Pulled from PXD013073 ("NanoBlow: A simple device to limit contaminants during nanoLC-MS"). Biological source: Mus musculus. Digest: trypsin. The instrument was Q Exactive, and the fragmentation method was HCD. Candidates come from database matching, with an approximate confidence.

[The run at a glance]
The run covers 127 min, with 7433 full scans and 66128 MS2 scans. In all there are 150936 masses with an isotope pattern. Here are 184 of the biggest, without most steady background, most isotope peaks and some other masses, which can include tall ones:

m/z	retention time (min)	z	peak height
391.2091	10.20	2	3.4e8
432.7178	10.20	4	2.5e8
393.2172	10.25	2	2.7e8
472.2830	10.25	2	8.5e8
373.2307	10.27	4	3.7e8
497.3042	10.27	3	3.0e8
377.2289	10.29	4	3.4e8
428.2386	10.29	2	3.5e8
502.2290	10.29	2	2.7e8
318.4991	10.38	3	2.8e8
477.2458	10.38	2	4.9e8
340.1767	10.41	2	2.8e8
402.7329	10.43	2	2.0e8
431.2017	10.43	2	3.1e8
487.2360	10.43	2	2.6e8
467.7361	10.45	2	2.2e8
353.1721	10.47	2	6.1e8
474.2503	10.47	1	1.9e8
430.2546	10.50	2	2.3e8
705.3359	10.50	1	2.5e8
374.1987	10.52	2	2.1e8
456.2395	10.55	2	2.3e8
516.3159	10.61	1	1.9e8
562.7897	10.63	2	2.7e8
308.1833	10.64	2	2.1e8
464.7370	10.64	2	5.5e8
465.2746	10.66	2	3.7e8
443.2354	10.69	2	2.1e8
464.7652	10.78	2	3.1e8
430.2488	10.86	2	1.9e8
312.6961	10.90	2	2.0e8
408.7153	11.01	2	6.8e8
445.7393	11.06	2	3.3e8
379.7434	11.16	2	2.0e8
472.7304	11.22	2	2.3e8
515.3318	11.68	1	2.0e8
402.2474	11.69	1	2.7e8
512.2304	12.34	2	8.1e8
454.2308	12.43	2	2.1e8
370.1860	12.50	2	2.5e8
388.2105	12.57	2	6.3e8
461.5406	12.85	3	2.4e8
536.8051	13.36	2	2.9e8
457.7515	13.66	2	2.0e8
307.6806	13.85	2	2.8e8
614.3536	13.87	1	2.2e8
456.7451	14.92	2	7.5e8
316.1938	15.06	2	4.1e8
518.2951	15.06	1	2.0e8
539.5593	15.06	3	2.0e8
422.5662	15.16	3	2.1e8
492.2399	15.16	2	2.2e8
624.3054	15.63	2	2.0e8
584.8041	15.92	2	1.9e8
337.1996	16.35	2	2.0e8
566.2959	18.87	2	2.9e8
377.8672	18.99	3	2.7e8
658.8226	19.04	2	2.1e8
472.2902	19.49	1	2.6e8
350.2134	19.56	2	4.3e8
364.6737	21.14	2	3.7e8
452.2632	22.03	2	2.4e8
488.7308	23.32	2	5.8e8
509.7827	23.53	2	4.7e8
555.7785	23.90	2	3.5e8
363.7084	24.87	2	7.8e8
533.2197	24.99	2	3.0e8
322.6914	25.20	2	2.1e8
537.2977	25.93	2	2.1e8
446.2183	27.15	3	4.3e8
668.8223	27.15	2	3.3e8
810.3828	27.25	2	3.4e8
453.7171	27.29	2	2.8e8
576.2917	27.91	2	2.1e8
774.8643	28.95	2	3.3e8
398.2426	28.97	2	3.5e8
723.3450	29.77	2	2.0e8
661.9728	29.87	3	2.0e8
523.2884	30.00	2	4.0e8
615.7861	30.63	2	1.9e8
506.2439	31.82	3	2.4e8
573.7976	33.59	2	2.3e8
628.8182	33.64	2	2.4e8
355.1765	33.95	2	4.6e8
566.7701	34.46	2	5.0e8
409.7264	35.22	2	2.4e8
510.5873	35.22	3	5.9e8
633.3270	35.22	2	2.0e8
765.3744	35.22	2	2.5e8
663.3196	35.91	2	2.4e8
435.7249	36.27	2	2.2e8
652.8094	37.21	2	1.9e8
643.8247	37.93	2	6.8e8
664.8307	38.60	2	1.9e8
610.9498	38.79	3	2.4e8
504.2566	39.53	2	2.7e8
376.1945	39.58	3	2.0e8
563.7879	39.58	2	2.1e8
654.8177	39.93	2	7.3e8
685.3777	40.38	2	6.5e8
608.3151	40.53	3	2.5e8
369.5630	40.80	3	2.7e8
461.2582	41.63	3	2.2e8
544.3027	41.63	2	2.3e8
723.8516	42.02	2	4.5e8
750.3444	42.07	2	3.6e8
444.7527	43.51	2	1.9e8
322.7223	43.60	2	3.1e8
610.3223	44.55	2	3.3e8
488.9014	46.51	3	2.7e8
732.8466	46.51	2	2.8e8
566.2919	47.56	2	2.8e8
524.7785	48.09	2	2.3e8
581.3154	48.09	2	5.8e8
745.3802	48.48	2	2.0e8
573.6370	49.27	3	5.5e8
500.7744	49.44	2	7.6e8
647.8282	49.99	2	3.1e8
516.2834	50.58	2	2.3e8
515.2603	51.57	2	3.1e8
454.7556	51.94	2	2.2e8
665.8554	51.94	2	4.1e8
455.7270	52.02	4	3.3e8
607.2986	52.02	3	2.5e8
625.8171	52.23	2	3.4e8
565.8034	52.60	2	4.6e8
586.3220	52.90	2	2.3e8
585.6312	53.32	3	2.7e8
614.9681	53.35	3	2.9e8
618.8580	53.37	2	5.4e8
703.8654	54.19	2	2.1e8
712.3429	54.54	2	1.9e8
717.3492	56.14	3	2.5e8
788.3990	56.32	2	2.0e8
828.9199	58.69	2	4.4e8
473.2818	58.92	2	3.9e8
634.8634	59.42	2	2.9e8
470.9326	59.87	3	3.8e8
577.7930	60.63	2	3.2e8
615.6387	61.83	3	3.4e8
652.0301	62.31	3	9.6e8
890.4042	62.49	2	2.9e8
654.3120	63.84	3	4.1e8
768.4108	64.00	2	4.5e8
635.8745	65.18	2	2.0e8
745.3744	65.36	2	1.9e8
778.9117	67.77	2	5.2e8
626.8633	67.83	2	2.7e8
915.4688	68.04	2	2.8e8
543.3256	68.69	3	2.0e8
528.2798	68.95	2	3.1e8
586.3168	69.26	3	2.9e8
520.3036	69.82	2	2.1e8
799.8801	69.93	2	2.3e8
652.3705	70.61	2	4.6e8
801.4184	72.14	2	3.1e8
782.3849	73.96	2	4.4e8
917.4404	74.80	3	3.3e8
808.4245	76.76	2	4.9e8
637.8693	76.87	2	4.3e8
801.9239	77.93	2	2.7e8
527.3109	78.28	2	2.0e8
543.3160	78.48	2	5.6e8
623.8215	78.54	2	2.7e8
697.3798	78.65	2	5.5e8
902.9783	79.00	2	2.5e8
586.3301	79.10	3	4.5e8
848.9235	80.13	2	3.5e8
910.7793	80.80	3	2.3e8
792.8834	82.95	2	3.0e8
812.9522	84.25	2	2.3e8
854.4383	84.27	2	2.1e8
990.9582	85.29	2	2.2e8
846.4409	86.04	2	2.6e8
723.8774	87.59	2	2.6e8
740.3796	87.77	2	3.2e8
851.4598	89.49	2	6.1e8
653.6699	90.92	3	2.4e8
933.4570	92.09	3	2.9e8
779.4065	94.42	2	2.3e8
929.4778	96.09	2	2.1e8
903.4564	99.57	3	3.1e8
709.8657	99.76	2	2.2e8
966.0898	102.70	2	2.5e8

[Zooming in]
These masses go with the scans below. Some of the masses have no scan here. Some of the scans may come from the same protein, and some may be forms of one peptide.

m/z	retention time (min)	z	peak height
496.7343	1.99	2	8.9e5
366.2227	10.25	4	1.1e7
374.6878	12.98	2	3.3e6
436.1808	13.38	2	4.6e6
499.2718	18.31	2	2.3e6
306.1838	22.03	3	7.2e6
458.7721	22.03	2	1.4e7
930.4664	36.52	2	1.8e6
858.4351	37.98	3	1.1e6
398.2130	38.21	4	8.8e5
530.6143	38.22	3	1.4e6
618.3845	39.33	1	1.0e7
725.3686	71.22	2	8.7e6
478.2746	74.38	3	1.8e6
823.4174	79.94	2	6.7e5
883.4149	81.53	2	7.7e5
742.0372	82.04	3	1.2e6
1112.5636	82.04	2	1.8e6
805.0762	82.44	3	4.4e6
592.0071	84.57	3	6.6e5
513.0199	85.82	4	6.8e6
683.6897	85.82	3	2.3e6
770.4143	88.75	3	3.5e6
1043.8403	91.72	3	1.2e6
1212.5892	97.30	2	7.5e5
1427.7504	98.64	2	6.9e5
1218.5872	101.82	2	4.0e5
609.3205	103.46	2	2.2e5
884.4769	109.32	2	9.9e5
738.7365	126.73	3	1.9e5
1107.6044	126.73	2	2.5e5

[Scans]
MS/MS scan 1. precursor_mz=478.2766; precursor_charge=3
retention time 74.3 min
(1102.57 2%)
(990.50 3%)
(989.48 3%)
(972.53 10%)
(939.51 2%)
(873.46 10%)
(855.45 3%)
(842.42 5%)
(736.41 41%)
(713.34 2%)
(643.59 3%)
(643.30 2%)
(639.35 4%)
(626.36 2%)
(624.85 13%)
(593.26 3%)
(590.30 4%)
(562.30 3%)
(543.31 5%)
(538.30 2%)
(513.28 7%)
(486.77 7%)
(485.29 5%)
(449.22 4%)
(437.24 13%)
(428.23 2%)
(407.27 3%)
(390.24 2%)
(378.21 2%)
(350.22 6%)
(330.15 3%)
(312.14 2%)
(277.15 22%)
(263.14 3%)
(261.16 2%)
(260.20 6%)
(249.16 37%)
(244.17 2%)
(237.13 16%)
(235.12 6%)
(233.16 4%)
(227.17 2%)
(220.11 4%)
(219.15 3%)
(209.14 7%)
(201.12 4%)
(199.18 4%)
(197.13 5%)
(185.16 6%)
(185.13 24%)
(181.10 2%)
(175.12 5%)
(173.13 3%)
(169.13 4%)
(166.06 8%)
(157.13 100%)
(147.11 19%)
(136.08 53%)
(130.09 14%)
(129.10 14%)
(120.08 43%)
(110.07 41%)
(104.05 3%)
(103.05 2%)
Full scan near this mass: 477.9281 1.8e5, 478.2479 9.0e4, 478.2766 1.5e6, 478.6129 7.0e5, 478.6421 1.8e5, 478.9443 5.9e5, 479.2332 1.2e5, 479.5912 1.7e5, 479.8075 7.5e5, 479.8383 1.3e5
Proposed peptide: ALYIVHPTMFIK [almost certain, 99%]
Fragment annotation:
104.05: immonium M
110.07: immonium H
120.08: immonium F
129.10: y1-H2O
130.09: y1-NH3
136.08: immonium Y
147.11: y1
157.13: a2
185.13: b2
209.14: int VH-CO
235.12: int HP
237.13: int VH
249.16: int LY-CO
260.20: y2
277.15: int LY
312.14: int PTM-H2O
330.15: int PTM
350.22: int IVH
390.24: y3-NH3
407.27: y3
428.23: y7-H2O++
437.24: y7++
486.77: y8++
513.28: int YIVH
543.31: y9++
590.30: int PTMFI
624.85: y10++
639.35: y5
736.41: y6
873.46: y7

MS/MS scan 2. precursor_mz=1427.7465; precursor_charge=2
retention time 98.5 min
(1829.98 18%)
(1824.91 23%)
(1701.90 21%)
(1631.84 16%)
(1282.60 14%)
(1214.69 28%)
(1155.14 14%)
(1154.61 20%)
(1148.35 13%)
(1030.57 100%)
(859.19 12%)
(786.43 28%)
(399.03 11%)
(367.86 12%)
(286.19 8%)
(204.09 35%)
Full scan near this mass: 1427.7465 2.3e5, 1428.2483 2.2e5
Proposed peptide: GGGGFGGGPGPGGLQSGQ[Deamidated]TIALPAQGLIEFR [about even, 40%] or GGGGFGGGPGPGGLQSGQTIALPAQGLIEFR at M+1 [less likely, 10%] or GGGGFGGGPGPGGLQ[Deamidated]SGQTIALPAQGLIEFR [less likely, 5%]
Fragment annotation (first sequence):
1030.57: y9
1154.61: y23++
1214.69: y11
1701.90: y16
1824.91: b22
1829.98: y17

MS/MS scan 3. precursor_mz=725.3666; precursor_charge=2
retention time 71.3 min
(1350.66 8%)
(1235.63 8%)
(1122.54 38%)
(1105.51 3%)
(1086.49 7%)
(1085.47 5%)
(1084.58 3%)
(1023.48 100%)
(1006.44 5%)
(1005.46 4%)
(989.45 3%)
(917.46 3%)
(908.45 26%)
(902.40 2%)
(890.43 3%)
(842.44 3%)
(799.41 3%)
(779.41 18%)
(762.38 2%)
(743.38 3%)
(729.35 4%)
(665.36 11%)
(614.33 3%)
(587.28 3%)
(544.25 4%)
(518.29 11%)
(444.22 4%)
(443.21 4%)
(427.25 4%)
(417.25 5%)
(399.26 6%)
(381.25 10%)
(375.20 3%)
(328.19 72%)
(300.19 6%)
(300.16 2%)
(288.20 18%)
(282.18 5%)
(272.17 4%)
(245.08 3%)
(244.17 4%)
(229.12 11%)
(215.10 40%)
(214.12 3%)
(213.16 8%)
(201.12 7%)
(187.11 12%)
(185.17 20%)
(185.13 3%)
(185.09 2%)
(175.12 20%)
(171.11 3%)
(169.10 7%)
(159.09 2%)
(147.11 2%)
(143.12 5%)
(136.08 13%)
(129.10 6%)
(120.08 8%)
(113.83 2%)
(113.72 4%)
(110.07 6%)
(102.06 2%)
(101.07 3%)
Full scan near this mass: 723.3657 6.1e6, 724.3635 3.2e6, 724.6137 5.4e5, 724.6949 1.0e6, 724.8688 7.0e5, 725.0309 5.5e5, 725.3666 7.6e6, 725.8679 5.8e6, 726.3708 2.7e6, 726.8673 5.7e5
Proposed peptide: VDLVDENFTELR [almost certain, 99%]
Fragment annotation:
102.06: immonium E
120.08: immonium F
175.12: y1
185.17: int LV-CO
187.11: a2
201.12: int DL-CO
213.16: int LV
215.10: b2
229.12: int DL
245.08: int DE
288.20: y2
300.19: a3
328.19: b3
399.26: a4
417.25: y3
427.25: b4
443.21: int DLVD
518.29: y4
665.36: y5
762.38: y6-NH3
779.41: y6
890.43: y7-H2O
908.45: y7
1005.46: y8-H2O
1006.44: y8-NH3
1023.48: y8
1105.51: y9-NH3
1122.54: y9
1235.63: y10
1350.66: y11

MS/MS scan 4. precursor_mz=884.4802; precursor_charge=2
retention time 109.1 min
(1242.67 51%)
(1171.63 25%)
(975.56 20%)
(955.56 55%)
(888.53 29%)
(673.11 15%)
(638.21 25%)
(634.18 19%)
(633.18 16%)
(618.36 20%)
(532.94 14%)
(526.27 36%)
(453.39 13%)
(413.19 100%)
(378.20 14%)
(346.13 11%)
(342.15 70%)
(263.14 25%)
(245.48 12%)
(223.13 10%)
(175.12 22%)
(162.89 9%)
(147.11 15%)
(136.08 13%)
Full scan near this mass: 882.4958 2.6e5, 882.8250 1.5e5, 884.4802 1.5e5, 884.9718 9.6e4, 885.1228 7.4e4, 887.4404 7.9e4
Proposed peptide: C[Pyro-carbamidomethyl]VVALATDPNILNLSGK [about even, 40%]
Fragment annotation:
147.11: y1
342.15: b3
413.19: b4
526.27: b5
955.56: y9
1171.63: y11
1242.67: y12

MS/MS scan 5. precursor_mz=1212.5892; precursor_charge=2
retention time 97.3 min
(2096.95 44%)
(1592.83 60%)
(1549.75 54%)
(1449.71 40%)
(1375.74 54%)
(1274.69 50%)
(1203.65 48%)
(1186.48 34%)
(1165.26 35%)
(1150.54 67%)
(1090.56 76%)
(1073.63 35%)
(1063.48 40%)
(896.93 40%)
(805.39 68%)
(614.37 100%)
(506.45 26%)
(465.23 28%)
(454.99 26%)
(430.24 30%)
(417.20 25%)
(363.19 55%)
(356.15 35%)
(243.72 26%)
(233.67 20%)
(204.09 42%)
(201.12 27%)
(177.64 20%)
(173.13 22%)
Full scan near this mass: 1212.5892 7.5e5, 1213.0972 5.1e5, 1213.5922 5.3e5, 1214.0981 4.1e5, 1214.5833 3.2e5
Proposed peptide: SLQTDSSNTDTALATLEEALSEK [highly likely, 90%]
Fragment annotation:
173.13: a2
201.12: b2
363.19: y3
805.39: y7
896.93: y17++
1090.56: y10
1203.65: y11
1274.69: y12
1375.74: y13

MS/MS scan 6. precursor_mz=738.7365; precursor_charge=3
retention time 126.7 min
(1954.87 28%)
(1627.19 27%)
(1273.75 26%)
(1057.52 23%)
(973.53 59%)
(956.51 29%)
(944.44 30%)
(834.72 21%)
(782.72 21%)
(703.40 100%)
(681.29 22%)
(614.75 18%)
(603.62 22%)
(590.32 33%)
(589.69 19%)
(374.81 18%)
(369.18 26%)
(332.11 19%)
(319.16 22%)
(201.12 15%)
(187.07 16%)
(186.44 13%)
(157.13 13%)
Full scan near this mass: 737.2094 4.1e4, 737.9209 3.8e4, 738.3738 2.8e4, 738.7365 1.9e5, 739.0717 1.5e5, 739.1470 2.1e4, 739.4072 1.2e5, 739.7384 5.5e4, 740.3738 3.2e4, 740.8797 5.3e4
Proposed peptide: EGISINC[Carbamidomethyl]GLLALGNVISALGDK [highly likely, 90%]
Fragment annotation:
187.07: b2
201.12: int IS
319.16: y3
369.18: b4-H2O
590.32: y6
703.40: y7
944.44: b9
956.51: y10-NH3
973.53: y10
1057.52: b10

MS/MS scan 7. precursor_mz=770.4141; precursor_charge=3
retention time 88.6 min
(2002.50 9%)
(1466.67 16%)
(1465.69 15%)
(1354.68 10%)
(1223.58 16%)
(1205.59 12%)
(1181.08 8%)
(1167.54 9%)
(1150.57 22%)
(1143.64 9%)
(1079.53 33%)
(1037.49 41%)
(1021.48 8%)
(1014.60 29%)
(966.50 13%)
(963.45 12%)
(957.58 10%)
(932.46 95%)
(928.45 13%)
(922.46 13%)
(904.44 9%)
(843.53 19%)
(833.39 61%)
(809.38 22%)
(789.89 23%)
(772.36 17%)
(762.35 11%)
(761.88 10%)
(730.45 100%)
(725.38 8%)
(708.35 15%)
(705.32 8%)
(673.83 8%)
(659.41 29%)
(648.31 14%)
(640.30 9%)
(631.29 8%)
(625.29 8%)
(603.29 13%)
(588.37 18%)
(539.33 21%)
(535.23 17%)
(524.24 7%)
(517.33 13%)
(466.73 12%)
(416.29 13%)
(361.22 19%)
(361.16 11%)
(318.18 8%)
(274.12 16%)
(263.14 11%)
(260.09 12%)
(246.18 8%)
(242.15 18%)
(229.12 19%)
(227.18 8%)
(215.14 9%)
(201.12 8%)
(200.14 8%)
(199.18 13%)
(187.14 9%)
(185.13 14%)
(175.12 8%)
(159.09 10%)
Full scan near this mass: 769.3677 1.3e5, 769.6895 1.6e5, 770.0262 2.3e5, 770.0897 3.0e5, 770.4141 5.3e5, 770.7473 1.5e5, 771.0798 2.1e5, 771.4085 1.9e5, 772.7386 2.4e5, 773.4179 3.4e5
Proposed peptide: no confident match

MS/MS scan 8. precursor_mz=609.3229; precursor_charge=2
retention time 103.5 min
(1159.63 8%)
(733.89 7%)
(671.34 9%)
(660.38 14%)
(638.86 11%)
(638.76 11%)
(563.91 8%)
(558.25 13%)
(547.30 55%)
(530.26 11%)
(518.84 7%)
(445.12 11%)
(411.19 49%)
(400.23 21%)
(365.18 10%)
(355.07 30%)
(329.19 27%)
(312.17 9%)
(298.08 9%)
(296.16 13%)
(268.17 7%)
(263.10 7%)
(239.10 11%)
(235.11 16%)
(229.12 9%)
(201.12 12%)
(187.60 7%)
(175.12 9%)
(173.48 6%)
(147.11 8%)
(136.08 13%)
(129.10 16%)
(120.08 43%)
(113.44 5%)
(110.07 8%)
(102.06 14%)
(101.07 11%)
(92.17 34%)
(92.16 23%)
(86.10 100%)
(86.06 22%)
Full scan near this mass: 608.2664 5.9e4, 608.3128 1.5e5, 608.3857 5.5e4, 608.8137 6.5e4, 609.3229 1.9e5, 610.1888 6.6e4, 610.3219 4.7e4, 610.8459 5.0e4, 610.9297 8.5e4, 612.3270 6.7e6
Proposed peptide: [Gln->pyro-Glu]-QALDFIFAPGR [almost certain, 99%]
Fragment annotation:
86.10: immonium L/I
101.07: immonium Q
120.08: immonium F
175.12: y1
201.12: int LD-CO
229.12: int LD
235.11: int DF-CO
263.10: int DF
296.16: b3
312.17: y3-NH3
329.19: y3
400.23: y4
411.19: b4
530.26: a5
547.30: y5
558.25: b5
660.38: y6
671.34: b6

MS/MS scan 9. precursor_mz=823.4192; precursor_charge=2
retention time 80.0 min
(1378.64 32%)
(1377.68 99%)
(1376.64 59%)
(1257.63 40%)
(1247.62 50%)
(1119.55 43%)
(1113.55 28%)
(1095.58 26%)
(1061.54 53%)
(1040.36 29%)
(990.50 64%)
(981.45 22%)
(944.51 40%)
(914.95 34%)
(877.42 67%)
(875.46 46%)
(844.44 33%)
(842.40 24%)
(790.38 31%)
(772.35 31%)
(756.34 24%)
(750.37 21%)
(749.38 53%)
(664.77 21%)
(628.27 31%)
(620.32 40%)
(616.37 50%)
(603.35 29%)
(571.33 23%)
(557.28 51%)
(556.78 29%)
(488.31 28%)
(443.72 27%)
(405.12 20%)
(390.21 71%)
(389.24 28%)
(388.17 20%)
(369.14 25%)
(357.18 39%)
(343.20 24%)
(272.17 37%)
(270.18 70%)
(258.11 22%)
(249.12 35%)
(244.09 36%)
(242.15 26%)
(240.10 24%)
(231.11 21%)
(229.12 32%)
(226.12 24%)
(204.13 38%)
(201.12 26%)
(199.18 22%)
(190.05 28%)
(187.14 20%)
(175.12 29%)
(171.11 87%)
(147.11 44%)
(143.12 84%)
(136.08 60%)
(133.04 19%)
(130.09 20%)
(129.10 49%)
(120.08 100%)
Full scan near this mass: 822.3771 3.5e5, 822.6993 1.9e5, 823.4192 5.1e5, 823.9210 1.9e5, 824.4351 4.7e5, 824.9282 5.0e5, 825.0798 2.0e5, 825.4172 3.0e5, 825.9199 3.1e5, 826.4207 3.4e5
Proposed peptide: GIVEQEIQEMVSQR [almost certain, 99%]
Fragment annotation:
143.12: a2
171.11: b2
175.12: y1
270.18: b3
357.18: int VEQ
390.21: y3
620.32: y5
877.42: y7
990.50: y8
1119.55: y9
1247.62: y10
1376.64: y11

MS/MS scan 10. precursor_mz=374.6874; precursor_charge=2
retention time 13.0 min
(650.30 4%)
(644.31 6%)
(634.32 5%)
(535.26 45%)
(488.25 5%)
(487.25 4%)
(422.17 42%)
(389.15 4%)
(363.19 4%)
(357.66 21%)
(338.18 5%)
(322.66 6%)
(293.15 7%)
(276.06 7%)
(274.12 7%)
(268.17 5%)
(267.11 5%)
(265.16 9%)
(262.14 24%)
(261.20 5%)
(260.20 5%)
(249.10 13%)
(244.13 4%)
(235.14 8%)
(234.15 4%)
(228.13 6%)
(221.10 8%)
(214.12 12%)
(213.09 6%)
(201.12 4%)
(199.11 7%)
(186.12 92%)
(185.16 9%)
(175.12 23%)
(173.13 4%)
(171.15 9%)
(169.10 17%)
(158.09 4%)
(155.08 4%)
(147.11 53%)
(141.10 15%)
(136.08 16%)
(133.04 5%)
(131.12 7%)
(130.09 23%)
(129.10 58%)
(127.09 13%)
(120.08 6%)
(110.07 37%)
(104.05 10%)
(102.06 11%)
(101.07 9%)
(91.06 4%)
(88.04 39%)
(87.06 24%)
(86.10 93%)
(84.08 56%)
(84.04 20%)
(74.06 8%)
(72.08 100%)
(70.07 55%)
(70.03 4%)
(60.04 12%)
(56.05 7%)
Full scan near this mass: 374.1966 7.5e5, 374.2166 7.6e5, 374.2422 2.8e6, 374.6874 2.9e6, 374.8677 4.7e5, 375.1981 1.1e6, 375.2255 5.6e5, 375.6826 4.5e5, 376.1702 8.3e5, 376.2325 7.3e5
Proposed peptide: AAALC[Carbamidomethyl]DK [highly likely, 95%]
Fragment annotation:
84.08: immonium K-NH3
86.10: immonium L/I
88.04: immonium D
129.10: y1-H2O
130.09: y1-NH3
133.04: immonium C(cam)
147.11: y1
186.12: a3
214.12: b3
244.13: y2-H2O
262.14: y2
389.15: int LC[Carbamidomethyl]D
422.17: y3
535.26: y4

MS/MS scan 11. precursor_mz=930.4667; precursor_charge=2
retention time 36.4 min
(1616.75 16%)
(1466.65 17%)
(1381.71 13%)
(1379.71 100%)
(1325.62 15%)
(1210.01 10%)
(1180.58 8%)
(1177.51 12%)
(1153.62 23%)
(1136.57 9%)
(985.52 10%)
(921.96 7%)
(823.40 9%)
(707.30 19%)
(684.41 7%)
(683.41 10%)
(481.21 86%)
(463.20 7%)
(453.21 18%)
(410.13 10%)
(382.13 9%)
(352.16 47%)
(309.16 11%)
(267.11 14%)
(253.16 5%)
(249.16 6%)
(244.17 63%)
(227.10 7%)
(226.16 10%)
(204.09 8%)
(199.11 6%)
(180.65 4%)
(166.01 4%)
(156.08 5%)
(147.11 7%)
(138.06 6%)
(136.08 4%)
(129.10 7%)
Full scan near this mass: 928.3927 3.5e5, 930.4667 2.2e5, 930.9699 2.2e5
Proposed peptide: VN[Deamidated]HEPEPASGASPGATIPK [highly likely, 85%]
Fragment annotation:
129.10: y1-H2O
147.11: y1
199.11: int EP-CO
226.16: y2-H2O
227.10: int EP
244.17: y2
267.11: int HE
352.16: b3
382.13: int N[Deamidated]HE
453.21: a4
463.20: b4-H2O
481.21: b4
683.41: y7
707.30: b6
823.40: y17++
921.96: p-NH3++
985.52: y11
1153.62: y13
1177.51: b12
1379.71: y15
1616.75: b17

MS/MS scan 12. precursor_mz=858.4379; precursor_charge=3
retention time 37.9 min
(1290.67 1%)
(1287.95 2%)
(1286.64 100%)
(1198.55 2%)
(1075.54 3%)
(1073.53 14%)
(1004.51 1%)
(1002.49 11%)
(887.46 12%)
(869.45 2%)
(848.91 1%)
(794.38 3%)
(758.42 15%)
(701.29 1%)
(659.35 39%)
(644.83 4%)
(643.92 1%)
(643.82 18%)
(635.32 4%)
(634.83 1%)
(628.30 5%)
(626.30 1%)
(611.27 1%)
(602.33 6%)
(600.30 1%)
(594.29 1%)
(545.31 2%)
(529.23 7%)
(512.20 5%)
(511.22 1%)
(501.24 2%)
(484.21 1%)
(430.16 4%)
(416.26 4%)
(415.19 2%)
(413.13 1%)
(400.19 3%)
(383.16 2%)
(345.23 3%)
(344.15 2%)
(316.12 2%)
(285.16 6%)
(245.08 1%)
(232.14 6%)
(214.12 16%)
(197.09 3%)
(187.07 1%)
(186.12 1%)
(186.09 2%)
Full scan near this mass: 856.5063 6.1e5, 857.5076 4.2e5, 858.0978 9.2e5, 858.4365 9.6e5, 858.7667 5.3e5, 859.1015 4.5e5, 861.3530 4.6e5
Proposed peptide: unknown

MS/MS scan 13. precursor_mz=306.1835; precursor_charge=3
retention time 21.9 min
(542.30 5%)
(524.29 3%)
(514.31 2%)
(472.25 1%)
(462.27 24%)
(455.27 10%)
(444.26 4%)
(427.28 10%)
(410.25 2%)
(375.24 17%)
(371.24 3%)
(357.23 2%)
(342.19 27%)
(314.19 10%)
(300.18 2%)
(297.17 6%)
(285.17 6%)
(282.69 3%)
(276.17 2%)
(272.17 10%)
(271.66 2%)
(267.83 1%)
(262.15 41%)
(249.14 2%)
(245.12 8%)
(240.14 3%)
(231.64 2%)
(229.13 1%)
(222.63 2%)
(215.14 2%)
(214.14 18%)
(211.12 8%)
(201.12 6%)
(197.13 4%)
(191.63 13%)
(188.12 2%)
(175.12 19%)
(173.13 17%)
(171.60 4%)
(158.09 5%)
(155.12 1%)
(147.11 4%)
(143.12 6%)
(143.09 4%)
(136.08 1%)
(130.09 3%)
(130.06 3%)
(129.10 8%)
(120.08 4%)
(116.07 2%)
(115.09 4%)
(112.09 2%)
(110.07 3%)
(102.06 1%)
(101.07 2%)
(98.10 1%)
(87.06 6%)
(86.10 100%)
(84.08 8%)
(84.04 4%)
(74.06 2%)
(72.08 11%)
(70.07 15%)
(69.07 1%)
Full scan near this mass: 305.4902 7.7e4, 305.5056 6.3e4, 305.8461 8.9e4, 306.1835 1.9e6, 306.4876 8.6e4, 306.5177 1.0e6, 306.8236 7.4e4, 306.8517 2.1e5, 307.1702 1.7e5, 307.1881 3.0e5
Proposed peptide: LRGQSVTR [highly likely, 90%]
Fragment annotation:
72.08: immonium V
74.06: immonium T
84.04: immonium Q-NH3
86.10: immonium L/I
101.07: immonium Q
112.09: immonium R-NH3
158.09: y1-NH3
173.13: int VT-CO
175.12: y1
188.12: y3++
201.12: int VT
222.63: y4-H2O++
231.64: y4++
271.66: b5++
276.17: y2
300.18: p-H2O+++
342.19: int RGQ
357.23: y3-H2O
375.24: y3
427.28: a4
444.26: y4-H2O
455.27: b4
462.27: y4
514.31: a5
524.29: b5-H2O
542.30: b5

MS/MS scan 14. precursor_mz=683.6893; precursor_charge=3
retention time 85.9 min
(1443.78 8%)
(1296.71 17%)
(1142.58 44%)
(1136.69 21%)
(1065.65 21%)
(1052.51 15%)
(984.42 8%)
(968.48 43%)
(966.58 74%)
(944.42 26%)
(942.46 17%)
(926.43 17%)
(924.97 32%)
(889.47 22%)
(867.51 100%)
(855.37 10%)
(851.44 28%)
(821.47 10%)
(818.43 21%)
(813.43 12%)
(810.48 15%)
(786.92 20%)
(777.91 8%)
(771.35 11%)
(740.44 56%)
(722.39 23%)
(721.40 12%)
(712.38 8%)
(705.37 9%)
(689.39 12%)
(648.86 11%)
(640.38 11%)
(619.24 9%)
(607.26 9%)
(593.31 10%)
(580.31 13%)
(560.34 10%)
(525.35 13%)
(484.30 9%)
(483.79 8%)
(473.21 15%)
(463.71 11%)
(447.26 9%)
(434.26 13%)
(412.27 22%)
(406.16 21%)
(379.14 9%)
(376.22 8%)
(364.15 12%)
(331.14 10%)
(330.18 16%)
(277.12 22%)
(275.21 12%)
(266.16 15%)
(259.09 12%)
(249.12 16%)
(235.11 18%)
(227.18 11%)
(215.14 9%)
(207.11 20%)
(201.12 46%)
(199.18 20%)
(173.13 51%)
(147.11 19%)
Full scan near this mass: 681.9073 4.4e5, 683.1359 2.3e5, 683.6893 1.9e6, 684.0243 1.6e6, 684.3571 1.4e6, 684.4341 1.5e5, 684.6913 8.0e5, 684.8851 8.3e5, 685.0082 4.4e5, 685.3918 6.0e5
Proposed peptide: ISFEEFC[Carbamidomethyl]AVVGGLDIHKK [almost certain, 99%]
Fragment annotation:
147.11: y1
173.13: a2
201.12: b2
207.11: int SF-CO
235.11: int SF
249.12: int FE-CO
259.09: int EE
266.16: int HK
275.21: y2
277.12: int FE
330.18: b3-H2O
331.14: int C[Carbamidomethyl]AV
364.15: int SFE
379.14: int FC[Carbamidomethyl]A
406.16: int FEE
412.27: y3
434.26: y8++
483.79: y9++
484.30: y9++ isotope
525.35: y4
640.38: y5
648.86: y12++
722.39: y13++
777.91: y14-H2O++
786.92: y14++
810.48: y7
851.44: y15++
867.51: y8
924.97: y16++
966.58: y9
984.42: b8
1065.65: y10
1136.69: y11
1296.71: y12
1443.78: y13

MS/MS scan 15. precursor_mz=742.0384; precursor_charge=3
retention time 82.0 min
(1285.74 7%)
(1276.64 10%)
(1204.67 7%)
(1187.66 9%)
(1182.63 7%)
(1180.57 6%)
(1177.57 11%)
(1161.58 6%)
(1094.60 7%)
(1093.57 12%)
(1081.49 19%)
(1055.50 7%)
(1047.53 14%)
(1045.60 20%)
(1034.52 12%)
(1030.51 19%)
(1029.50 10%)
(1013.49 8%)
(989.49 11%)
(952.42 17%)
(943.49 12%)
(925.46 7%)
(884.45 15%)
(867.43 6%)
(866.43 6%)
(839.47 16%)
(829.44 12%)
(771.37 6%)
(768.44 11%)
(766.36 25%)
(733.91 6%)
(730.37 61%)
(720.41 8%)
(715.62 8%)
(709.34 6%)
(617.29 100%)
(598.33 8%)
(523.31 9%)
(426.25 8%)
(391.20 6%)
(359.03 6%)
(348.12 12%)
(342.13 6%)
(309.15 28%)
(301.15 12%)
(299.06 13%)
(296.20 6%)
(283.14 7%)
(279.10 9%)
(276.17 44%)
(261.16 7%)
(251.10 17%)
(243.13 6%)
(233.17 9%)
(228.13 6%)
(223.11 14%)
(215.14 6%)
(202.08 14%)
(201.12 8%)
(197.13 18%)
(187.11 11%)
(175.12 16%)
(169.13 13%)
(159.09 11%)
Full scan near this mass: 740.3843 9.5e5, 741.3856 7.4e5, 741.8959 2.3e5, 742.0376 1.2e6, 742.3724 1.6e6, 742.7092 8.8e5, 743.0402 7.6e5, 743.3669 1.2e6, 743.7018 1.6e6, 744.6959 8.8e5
Proposed peptide: VSQGLNGDLYFSNVLPEDTR [almost certain, 99%]
Fragment annotation:
175.12: y1
187.11: b2
202.08: int SN
228.13: int LN
276.17: y2
283.14: int SNV-H2O
301.15: int SNV
309.15: y5++
342.13: int PED
391.20: y3
617.29: y5
730.37: y6
771.37: b8
829.44: y7
867.43: b9-NH3
884.45: b9
943.49: y8
1013.49: y9-NH3
1029.50: b10-H2O
1030.51: y9
1047.53: b10

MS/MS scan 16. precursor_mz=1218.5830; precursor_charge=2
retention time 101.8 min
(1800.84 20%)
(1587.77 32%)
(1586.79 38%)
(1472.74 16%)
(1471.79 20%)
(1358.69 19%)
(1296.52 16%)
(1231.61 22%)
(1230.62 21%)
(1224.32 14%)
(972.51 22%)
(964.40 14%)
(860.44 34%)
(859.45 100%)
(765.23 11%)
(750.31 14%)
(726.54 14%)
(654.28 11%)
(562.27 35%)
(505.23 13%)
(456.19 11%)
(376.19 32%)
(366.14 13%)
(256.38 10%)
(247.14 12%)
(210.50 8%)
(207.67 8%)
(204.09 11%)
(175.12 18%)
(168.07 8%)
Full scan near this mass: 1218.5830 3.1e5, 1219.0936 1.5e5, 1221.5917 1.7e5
Proposed peptide: VFEEMNVDLQ[Deamidated]EELPSLWNSR [about even, 50%] or VFEEMNVDLQEELPSLWNSR at M+1 [about even, 40%]
Deamidation and a 13C precursor both add about 1 Da.
Fragment annotation (first sequence):
175.12: y1
247.14: b2
376.19: b3
505.23: b4
562.27: y4
750.31: b6
859.45: y7
964.40: b8
972.51: y8
1230.62: y10
1472.74: y12
1587.77: y13
1800.84: y15

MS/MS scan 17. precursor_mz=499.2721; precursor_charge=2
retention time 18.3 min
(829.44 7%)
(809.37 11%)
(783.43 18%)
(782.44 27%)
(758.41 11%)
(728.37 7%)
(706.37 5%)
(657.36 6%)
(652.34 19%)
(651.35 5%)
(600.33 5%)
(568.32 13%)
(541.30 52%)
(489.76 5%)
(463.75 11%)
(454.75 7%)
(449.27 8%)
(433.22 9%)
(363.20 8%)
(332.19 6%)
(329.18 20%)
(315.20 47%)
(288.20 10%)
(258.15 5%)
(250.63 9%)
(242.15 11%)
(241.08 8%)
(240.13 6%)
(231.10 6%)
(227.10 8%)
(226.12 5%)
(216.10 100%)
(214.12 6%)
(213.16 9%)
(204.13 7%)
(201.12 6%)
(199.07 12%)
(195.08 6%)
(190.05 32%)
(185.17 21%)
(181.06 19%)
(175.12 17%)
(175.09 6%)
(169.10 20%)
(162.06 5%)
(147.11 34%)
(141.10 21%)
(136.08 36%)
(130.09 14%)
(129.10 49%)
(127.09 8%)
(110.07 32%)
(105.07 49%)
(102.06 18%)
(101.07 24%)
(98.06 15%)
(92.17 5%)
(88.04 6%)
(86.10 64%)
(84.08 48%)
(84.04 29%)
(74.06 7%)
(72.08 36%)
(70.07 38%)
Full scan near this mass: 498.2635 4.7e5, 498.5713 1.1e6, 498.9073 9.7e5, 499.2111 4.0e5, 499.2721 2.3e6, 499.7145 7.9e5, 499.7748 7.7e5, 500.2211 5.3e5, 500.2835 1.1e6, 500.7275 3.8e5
Proposed peptide: SQLQPEPAK [almost certain, 99%]
Fragment annotation:
70.07: immonium P
84.04: immonium E-H2O
84.08: immonium K-NH3
86.10: immonium L/I
101.07: immonium Q
102.06: immonium E
129.10: y1-H2O
130.09: y1-NH3
147.11: y1
199.07: b2-NH3
201.12: y2-NH3
216.10: b2
315.20: y3
329.18: b3
541.30: y5
651.35: y6-H2O
652.34: y6-NH3
782.44: y7

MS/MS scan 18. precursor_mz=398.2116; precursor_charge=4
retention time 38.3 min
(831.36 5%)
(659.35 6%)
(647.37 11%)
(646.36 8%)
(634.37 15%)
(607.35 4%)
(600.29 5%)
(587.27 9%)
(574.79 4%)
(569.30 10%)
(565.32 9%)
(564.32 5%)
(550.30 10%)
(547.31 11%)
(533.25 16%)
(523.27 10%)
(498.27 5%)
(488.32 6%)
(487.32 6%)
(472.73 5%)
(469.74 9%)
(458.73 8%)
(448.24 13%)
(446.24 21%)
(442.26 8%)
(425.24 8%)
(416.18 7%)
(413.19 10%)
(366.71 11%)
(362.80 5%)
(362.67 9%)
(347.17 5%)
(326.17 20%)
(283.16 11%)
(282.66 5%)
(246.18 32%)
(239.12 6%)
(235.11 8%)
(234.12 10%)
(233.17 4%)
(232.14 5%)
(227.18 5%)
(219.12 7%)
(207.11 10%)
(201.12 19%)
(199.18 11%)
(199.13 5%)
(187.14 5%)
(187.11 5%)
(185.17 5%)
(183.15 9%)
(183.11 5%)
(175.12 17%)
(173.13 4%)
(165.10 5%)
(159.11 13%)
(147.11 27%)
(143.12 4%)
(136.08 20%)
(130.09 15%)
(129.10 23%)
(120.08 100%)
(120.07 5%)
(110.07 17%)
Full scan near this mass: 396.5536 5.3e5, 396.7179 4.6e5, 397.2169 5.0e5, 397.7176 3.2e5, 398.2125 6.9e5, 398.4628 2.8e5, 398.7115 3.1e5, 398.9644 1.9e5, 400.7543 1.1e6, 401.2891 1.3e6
Proposed peptide: FSTDKDHLVVSDVK [almost certain, 99%]
Fragment annotation:
110.07: immonium H
120.08: immonium F
129.10: y1-H2O
130.09: y1-NH3
147.11: y1
207.11: a2
235.11: b2
246.18: y2
416.18: b7++
448.24: y4
472.73: b8++
547.31: y5
831.36: b7

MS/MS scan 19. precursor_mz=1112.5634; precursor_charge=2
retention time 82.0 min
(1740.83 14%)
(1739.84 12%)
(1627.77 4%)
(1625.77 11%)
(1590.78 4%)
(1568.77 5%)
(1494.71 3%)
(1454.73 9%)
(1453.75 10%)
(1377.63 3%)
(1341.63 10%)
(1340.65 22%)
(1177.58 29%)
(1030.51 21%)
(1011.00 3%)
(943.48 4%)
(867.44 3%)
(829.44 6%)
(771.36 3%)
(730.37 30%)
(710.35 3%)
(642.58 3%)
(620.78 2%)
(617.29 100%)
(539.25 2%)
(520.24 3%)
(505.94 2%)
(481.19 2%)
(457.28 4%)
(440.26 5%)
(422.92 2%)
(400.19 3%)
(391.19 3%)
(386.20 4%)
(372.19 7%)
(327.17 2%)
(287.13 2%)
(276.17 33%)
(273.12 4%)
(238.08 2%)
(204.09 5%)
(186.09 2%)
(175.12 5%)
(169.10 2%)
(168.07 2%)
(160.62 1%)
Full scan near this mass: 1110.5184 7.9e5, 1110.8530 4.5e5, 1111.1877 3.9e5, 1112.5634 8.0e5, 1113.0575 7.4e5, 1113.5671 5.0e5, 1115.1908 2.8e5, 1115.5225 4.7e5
The same neutral mass as scan 15, at another charge and at about the same time. Shared peaks include scan 15's y1, y2, y3, y5, y6, y7, y8 and y9.
Proposed peptide: VSQGLNGDLYFSNVLPEDTR [almost certain, 99%]
Fragment annotation:
169.10: b2-H2O
175.12: y1
186.09: int QG
273.12: int SQG
276.17: y2
372.19: b4
386.20: int SQGL
391.19: y3
400.19: int LNGD
520.24: y4
539.25: int DLYF
617.29: y5
730.37: y6
771.36: b8
829.44: y7
867.44: b9-NH3
943.48: y8
1011.00: y18-NH3++
1030.51: y9
1177.58: y10
1340.65: y11
1377.63: b13-H2O
1453.75: y12
1494.71: b14
1568.77: y13
1590.78: b15-NH3
1625.77: y14
1739.84: y15
1740.83: y15 isotope

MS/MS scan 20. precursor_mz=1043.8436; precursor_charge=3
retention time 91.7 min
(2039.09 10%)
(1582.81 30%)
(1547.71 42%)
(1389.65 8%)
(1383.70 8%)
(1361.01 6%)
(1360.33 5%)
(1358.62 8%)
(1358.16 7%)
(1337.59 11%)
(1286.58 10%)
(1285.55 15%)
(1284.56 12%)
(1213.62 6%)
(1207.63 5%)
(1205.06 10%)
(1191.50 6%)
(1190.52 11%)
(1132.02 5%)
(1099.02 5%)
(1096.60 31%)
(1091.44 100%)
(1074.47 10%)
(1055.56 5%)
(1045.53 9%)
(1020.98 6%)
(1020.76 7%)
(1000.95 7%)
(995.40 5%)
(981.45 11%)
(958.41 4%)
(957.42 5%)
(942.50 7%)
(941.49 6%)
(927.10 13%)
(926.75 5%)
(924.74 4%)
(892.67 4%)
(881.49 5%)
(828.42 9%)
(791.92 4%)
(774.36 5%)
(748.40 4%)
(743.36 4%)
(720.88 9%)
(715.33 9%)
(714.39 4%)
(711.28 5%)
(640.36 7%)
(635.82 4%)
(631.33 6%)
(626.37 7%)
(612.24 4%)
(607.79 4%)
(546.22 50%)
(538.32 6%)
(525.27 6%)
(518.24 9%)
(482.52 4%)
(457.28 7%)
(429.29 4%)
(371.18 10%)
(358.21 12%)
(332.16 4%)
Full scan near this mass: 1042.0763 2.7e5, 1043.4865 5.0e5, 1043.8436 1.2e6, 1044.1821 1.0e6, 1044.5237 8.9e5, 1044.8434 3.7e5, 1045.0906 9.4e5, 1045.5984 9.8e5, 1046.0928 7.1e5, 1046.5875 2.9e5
Proposed peptide: ARDETAALLNSAGLGAAPLFVPPADC[Carbamidomethyl]SSSDR [highly likely, 90%]
Fragment annotation:
358.21: int PLF
457.28: int PLFV
546.22: y10++
635.82: b13++
711.28: y6
715.33: b7
720.88: b15++
774.36: y14++
791.92: b17++
828.42: b8
941.49: b9
1055.56: b10
1091.44: y10
1190.52: y11
1213.62: b12
1337.59: y12
1383.70: b14
1547.71: y14
1582.81: b17
2039.09: b21

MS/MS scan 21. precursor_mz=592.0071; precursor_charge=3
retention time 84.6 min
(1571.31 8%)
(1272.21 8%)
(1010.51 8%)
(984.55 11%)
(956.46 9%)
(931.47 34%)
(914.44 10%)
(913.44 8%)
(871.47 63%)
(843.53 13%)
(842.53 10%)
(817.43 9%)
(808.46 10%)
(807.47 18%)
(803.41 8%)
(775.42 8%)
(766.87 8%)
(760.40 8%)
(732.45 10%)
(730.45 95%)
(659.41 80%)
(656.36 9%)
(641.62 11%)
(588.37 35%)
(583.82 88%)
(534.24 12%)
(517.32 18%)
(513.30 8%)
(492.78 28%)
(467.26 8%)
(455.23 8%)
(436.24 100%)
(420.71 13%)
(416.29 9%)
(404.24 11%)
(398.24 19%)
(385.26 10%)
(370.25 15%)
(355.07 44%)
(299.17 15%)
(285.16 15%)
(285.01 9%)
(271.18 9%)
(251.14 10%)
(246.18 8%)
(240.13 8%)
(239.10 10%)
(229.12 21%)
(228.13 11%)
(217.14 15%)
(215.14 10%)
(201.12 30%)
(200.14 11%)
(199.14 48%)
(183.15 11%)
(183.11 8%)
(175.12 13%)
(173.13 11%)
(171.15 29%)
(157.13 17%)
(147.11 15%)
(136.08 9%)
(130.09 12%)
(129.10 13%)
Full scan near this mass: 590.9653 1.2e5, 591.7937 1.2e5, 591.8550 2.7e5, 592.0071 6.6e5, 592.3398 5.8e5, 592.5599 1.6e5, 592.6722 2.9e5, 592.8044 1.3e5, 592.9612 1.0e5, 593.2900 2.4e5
Proposed peptide: LGGAVFSGAGNIAAATGLVK [almost certain, 99%]
Fragment annotation:
129.10: y1-H2O
130.09: y1-NH3
147.11: y1
200.14: a3
228.13: b3
246.18: y2
271.18: a4
285.16: int GNI
299.17: b4
370.25: a5
398.24: b5
416.29: y4
517.32: y5
588.37: y6
659.41: y7
730.45: y8
760.40: b9
817.43: b10
843.53: y9
913.44: b11-H2O
914.44: b11-NH3
931.47: b11

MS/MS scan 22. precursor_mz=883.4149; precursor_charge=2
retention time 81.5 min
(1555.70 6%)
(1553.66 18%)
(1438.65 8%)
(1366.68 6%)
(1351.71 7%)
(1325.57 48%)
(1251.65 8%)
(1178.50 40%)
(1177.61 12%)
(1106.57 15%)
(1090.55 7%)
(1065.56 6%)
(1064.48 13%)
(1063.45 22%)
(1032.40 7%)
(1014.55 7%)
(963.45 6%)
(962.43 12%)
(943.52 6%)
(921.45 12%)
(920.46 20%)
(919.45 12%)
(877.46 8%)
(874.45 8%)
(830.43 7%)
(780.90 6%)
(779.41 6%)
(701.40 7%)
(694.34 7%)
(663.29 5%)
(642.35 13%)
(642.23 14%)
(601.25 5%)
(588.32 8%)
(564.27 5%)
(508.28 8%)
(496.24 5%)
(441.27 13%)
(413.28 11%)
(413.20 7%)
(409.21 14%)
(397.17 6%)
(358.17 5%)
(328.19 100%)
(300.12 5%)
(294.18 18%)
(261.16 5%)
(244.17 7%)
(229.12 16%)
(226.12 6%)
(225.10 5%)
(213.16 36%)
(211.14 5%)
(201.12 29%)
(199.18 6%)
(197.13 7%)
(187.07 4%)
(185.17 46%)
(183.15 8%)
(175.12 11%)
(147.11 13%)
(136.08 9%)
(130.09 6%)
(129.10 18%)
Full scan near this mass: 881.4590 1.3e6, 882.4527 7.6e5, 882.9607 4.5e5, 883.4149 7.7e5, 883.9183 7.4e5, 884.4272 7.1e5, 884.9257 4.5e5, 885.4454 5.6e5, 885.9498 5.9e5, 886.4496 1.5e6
Proposed peptide: VIDIFDTD[Dehydrated]GNGEVDFK [more likely than not, 75%]
Fragment annotation:
129.10: y1-H2O
130.09: y1-NH3
147.11: y1
185.17: a2
187.07: int GE
201.12: int ID-CO
213.16: b2
229.12: int ID
261.16: int IF
294.18: y2
328.19: b3
409.21: y3
413.28: a4
441.27: b4
508.28: y4
694.34: y6
962.43: y9
1178.50: y11
1325.57: y12
1438.65: y13

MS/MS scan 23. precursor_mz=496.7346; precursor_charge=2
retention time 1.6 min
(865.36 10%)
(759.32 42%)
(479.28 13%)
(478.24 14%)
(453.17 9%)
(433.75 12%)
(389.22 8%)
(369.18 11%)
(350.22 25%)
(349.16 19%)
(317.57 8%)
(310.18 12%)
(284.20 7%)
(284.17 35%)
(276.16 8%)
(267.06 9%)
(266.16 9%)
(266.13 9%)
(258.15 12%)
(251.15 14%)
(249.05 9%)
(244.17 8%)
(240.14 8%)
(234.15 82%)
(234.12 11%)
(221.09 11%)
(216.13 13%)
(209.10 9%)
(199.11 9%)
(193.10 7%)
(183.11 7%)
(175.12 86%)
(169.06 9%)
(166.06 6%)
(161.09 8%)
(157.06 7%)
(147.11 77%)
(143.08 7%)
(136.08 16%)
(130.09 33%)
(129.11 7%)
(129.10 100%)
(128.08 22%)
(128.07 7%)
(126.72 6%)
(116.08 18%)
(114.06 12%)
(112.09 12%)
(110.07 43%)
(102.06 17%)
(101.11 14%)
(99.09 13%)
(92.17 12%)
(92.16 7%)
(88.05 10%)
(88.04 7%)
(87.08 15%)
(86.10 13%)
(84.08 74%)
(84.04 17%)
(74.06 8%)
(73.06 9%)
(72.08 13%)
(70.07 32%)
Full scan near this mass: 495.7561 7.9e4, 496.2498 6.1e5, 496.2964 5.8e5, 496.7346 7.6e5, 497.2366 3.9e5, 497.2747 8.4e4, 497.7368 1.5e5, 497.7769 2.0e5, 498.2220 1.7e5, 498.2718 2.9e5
Proposed peptide: not identified

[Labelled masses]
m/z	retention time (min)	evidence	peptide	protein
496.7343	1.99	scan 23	no label	-
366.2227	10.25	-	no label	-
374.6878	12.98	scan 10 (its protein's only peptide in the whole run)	AAALC[Carbamidomethyl]DK	Ppp2r2c (rests on one peptide)
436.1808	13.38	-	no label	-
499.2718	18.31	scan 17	SQLQPEPAK	Erc2
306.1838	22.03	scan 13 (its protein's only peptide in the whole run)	LRGQSVTR	Gimap3 (or a close relative) (rests on one peptide)
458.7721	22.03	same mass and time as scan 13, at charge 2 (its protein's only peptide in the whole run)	LRGQSVTR	Gimap3 (or a close relative) (rests on one peptide)
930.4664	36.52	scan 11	VN[Deamidated]HEPEPASGASPGATIPK	Bin1
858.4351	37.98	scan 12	no label	-
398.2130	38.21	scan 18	FSTDKDHLVVSDVK	Nrcam
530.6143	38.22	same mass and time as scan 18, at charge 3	FSTDKDHLVVSDVK	Nrcam
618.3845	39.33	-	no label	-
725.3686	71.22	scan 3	VDLVDENFTELR	Ube2k
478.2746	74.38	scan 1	ALYIVHPTMFIK	Arhgap1
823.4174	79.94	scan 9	GIVEQEIQEMVSQR	Htt
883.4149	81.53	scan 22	VIDIFDTD[Dehydrated]GNGEVDFK (uncertain)	Ppp3r1, if the peptide is right
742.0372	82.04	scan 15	VSQGLNGDLYFSNVLPEDTR	Nrcam
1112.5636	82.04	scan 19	VSQGLNGDLYFSNVLPEDTR	Nrcam
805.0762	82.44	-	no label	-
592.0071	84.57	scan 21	LGGAVFSGAGNIAAATGLVK	Sncb
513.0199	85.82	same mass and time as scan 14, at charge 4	ISFEEFC[Carbamidomethyl]AVVGGLDIHKK	Ppp3r1
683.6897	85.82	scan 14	ISFEEFC[Carbamidomethyl]AVVGGLDIHKK	Ppp3r1
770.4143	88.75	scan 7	no label	-
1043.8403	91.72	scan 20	ARDETAALLNSAGLGAAPLFVPPADC[Carbamidomethyl]SSSDR	Irgq
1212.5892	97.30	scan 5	SLQTDSSNTDTALATLEEALSEK	Erc2
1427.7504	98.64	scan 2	GGGGFGGGPGPGGLQSGQ[Deamidated]TIALPAQGLIEFR (only a guess)	Purb, if the peptide is right
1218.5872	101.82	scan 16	VFEEMNVDLQ[Deamidated]EELPSLWNSR (uncertain)	Bin1
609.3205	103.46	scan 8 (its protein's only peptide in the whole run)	[Gln->pyro-Glu]-QALDFIFAPGR	Asphd2 (rests on one peptide)
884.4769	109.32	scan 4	C[Pyro-carbamidomethyl]VVALATDPNILNLSGK (only a guess)	Dhrs1, if the peptide is right
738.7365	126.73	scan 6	EGISINC[Carbamidomethyl]GLLALGNVISALGDK	Kif21a
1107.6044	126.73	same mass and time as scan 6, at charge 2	EGISINC[Carbamidomethyl]GLLALGNVISALGDK	Kif21a

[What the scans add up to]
- Scans 5 and 17: 2 peptides of ERC protein 2 (Erc2, Q6PH08). These scans cover residues 364-372 and 571-593 of its 957 residues.
- Scans 11 and 16: 2 peptides of Myc box-dependent-interacting protein 1 (Bin1, O08539). These scans cover residues 215-234 and 313-331 of its 588 residues.
- Scans 15, 18 and 19: 2 peptides of Neuronal cell adhesion molecule (Nrcam, Q810U4). These scans cover residues 188-207 and 588-601 of its 1256 residues.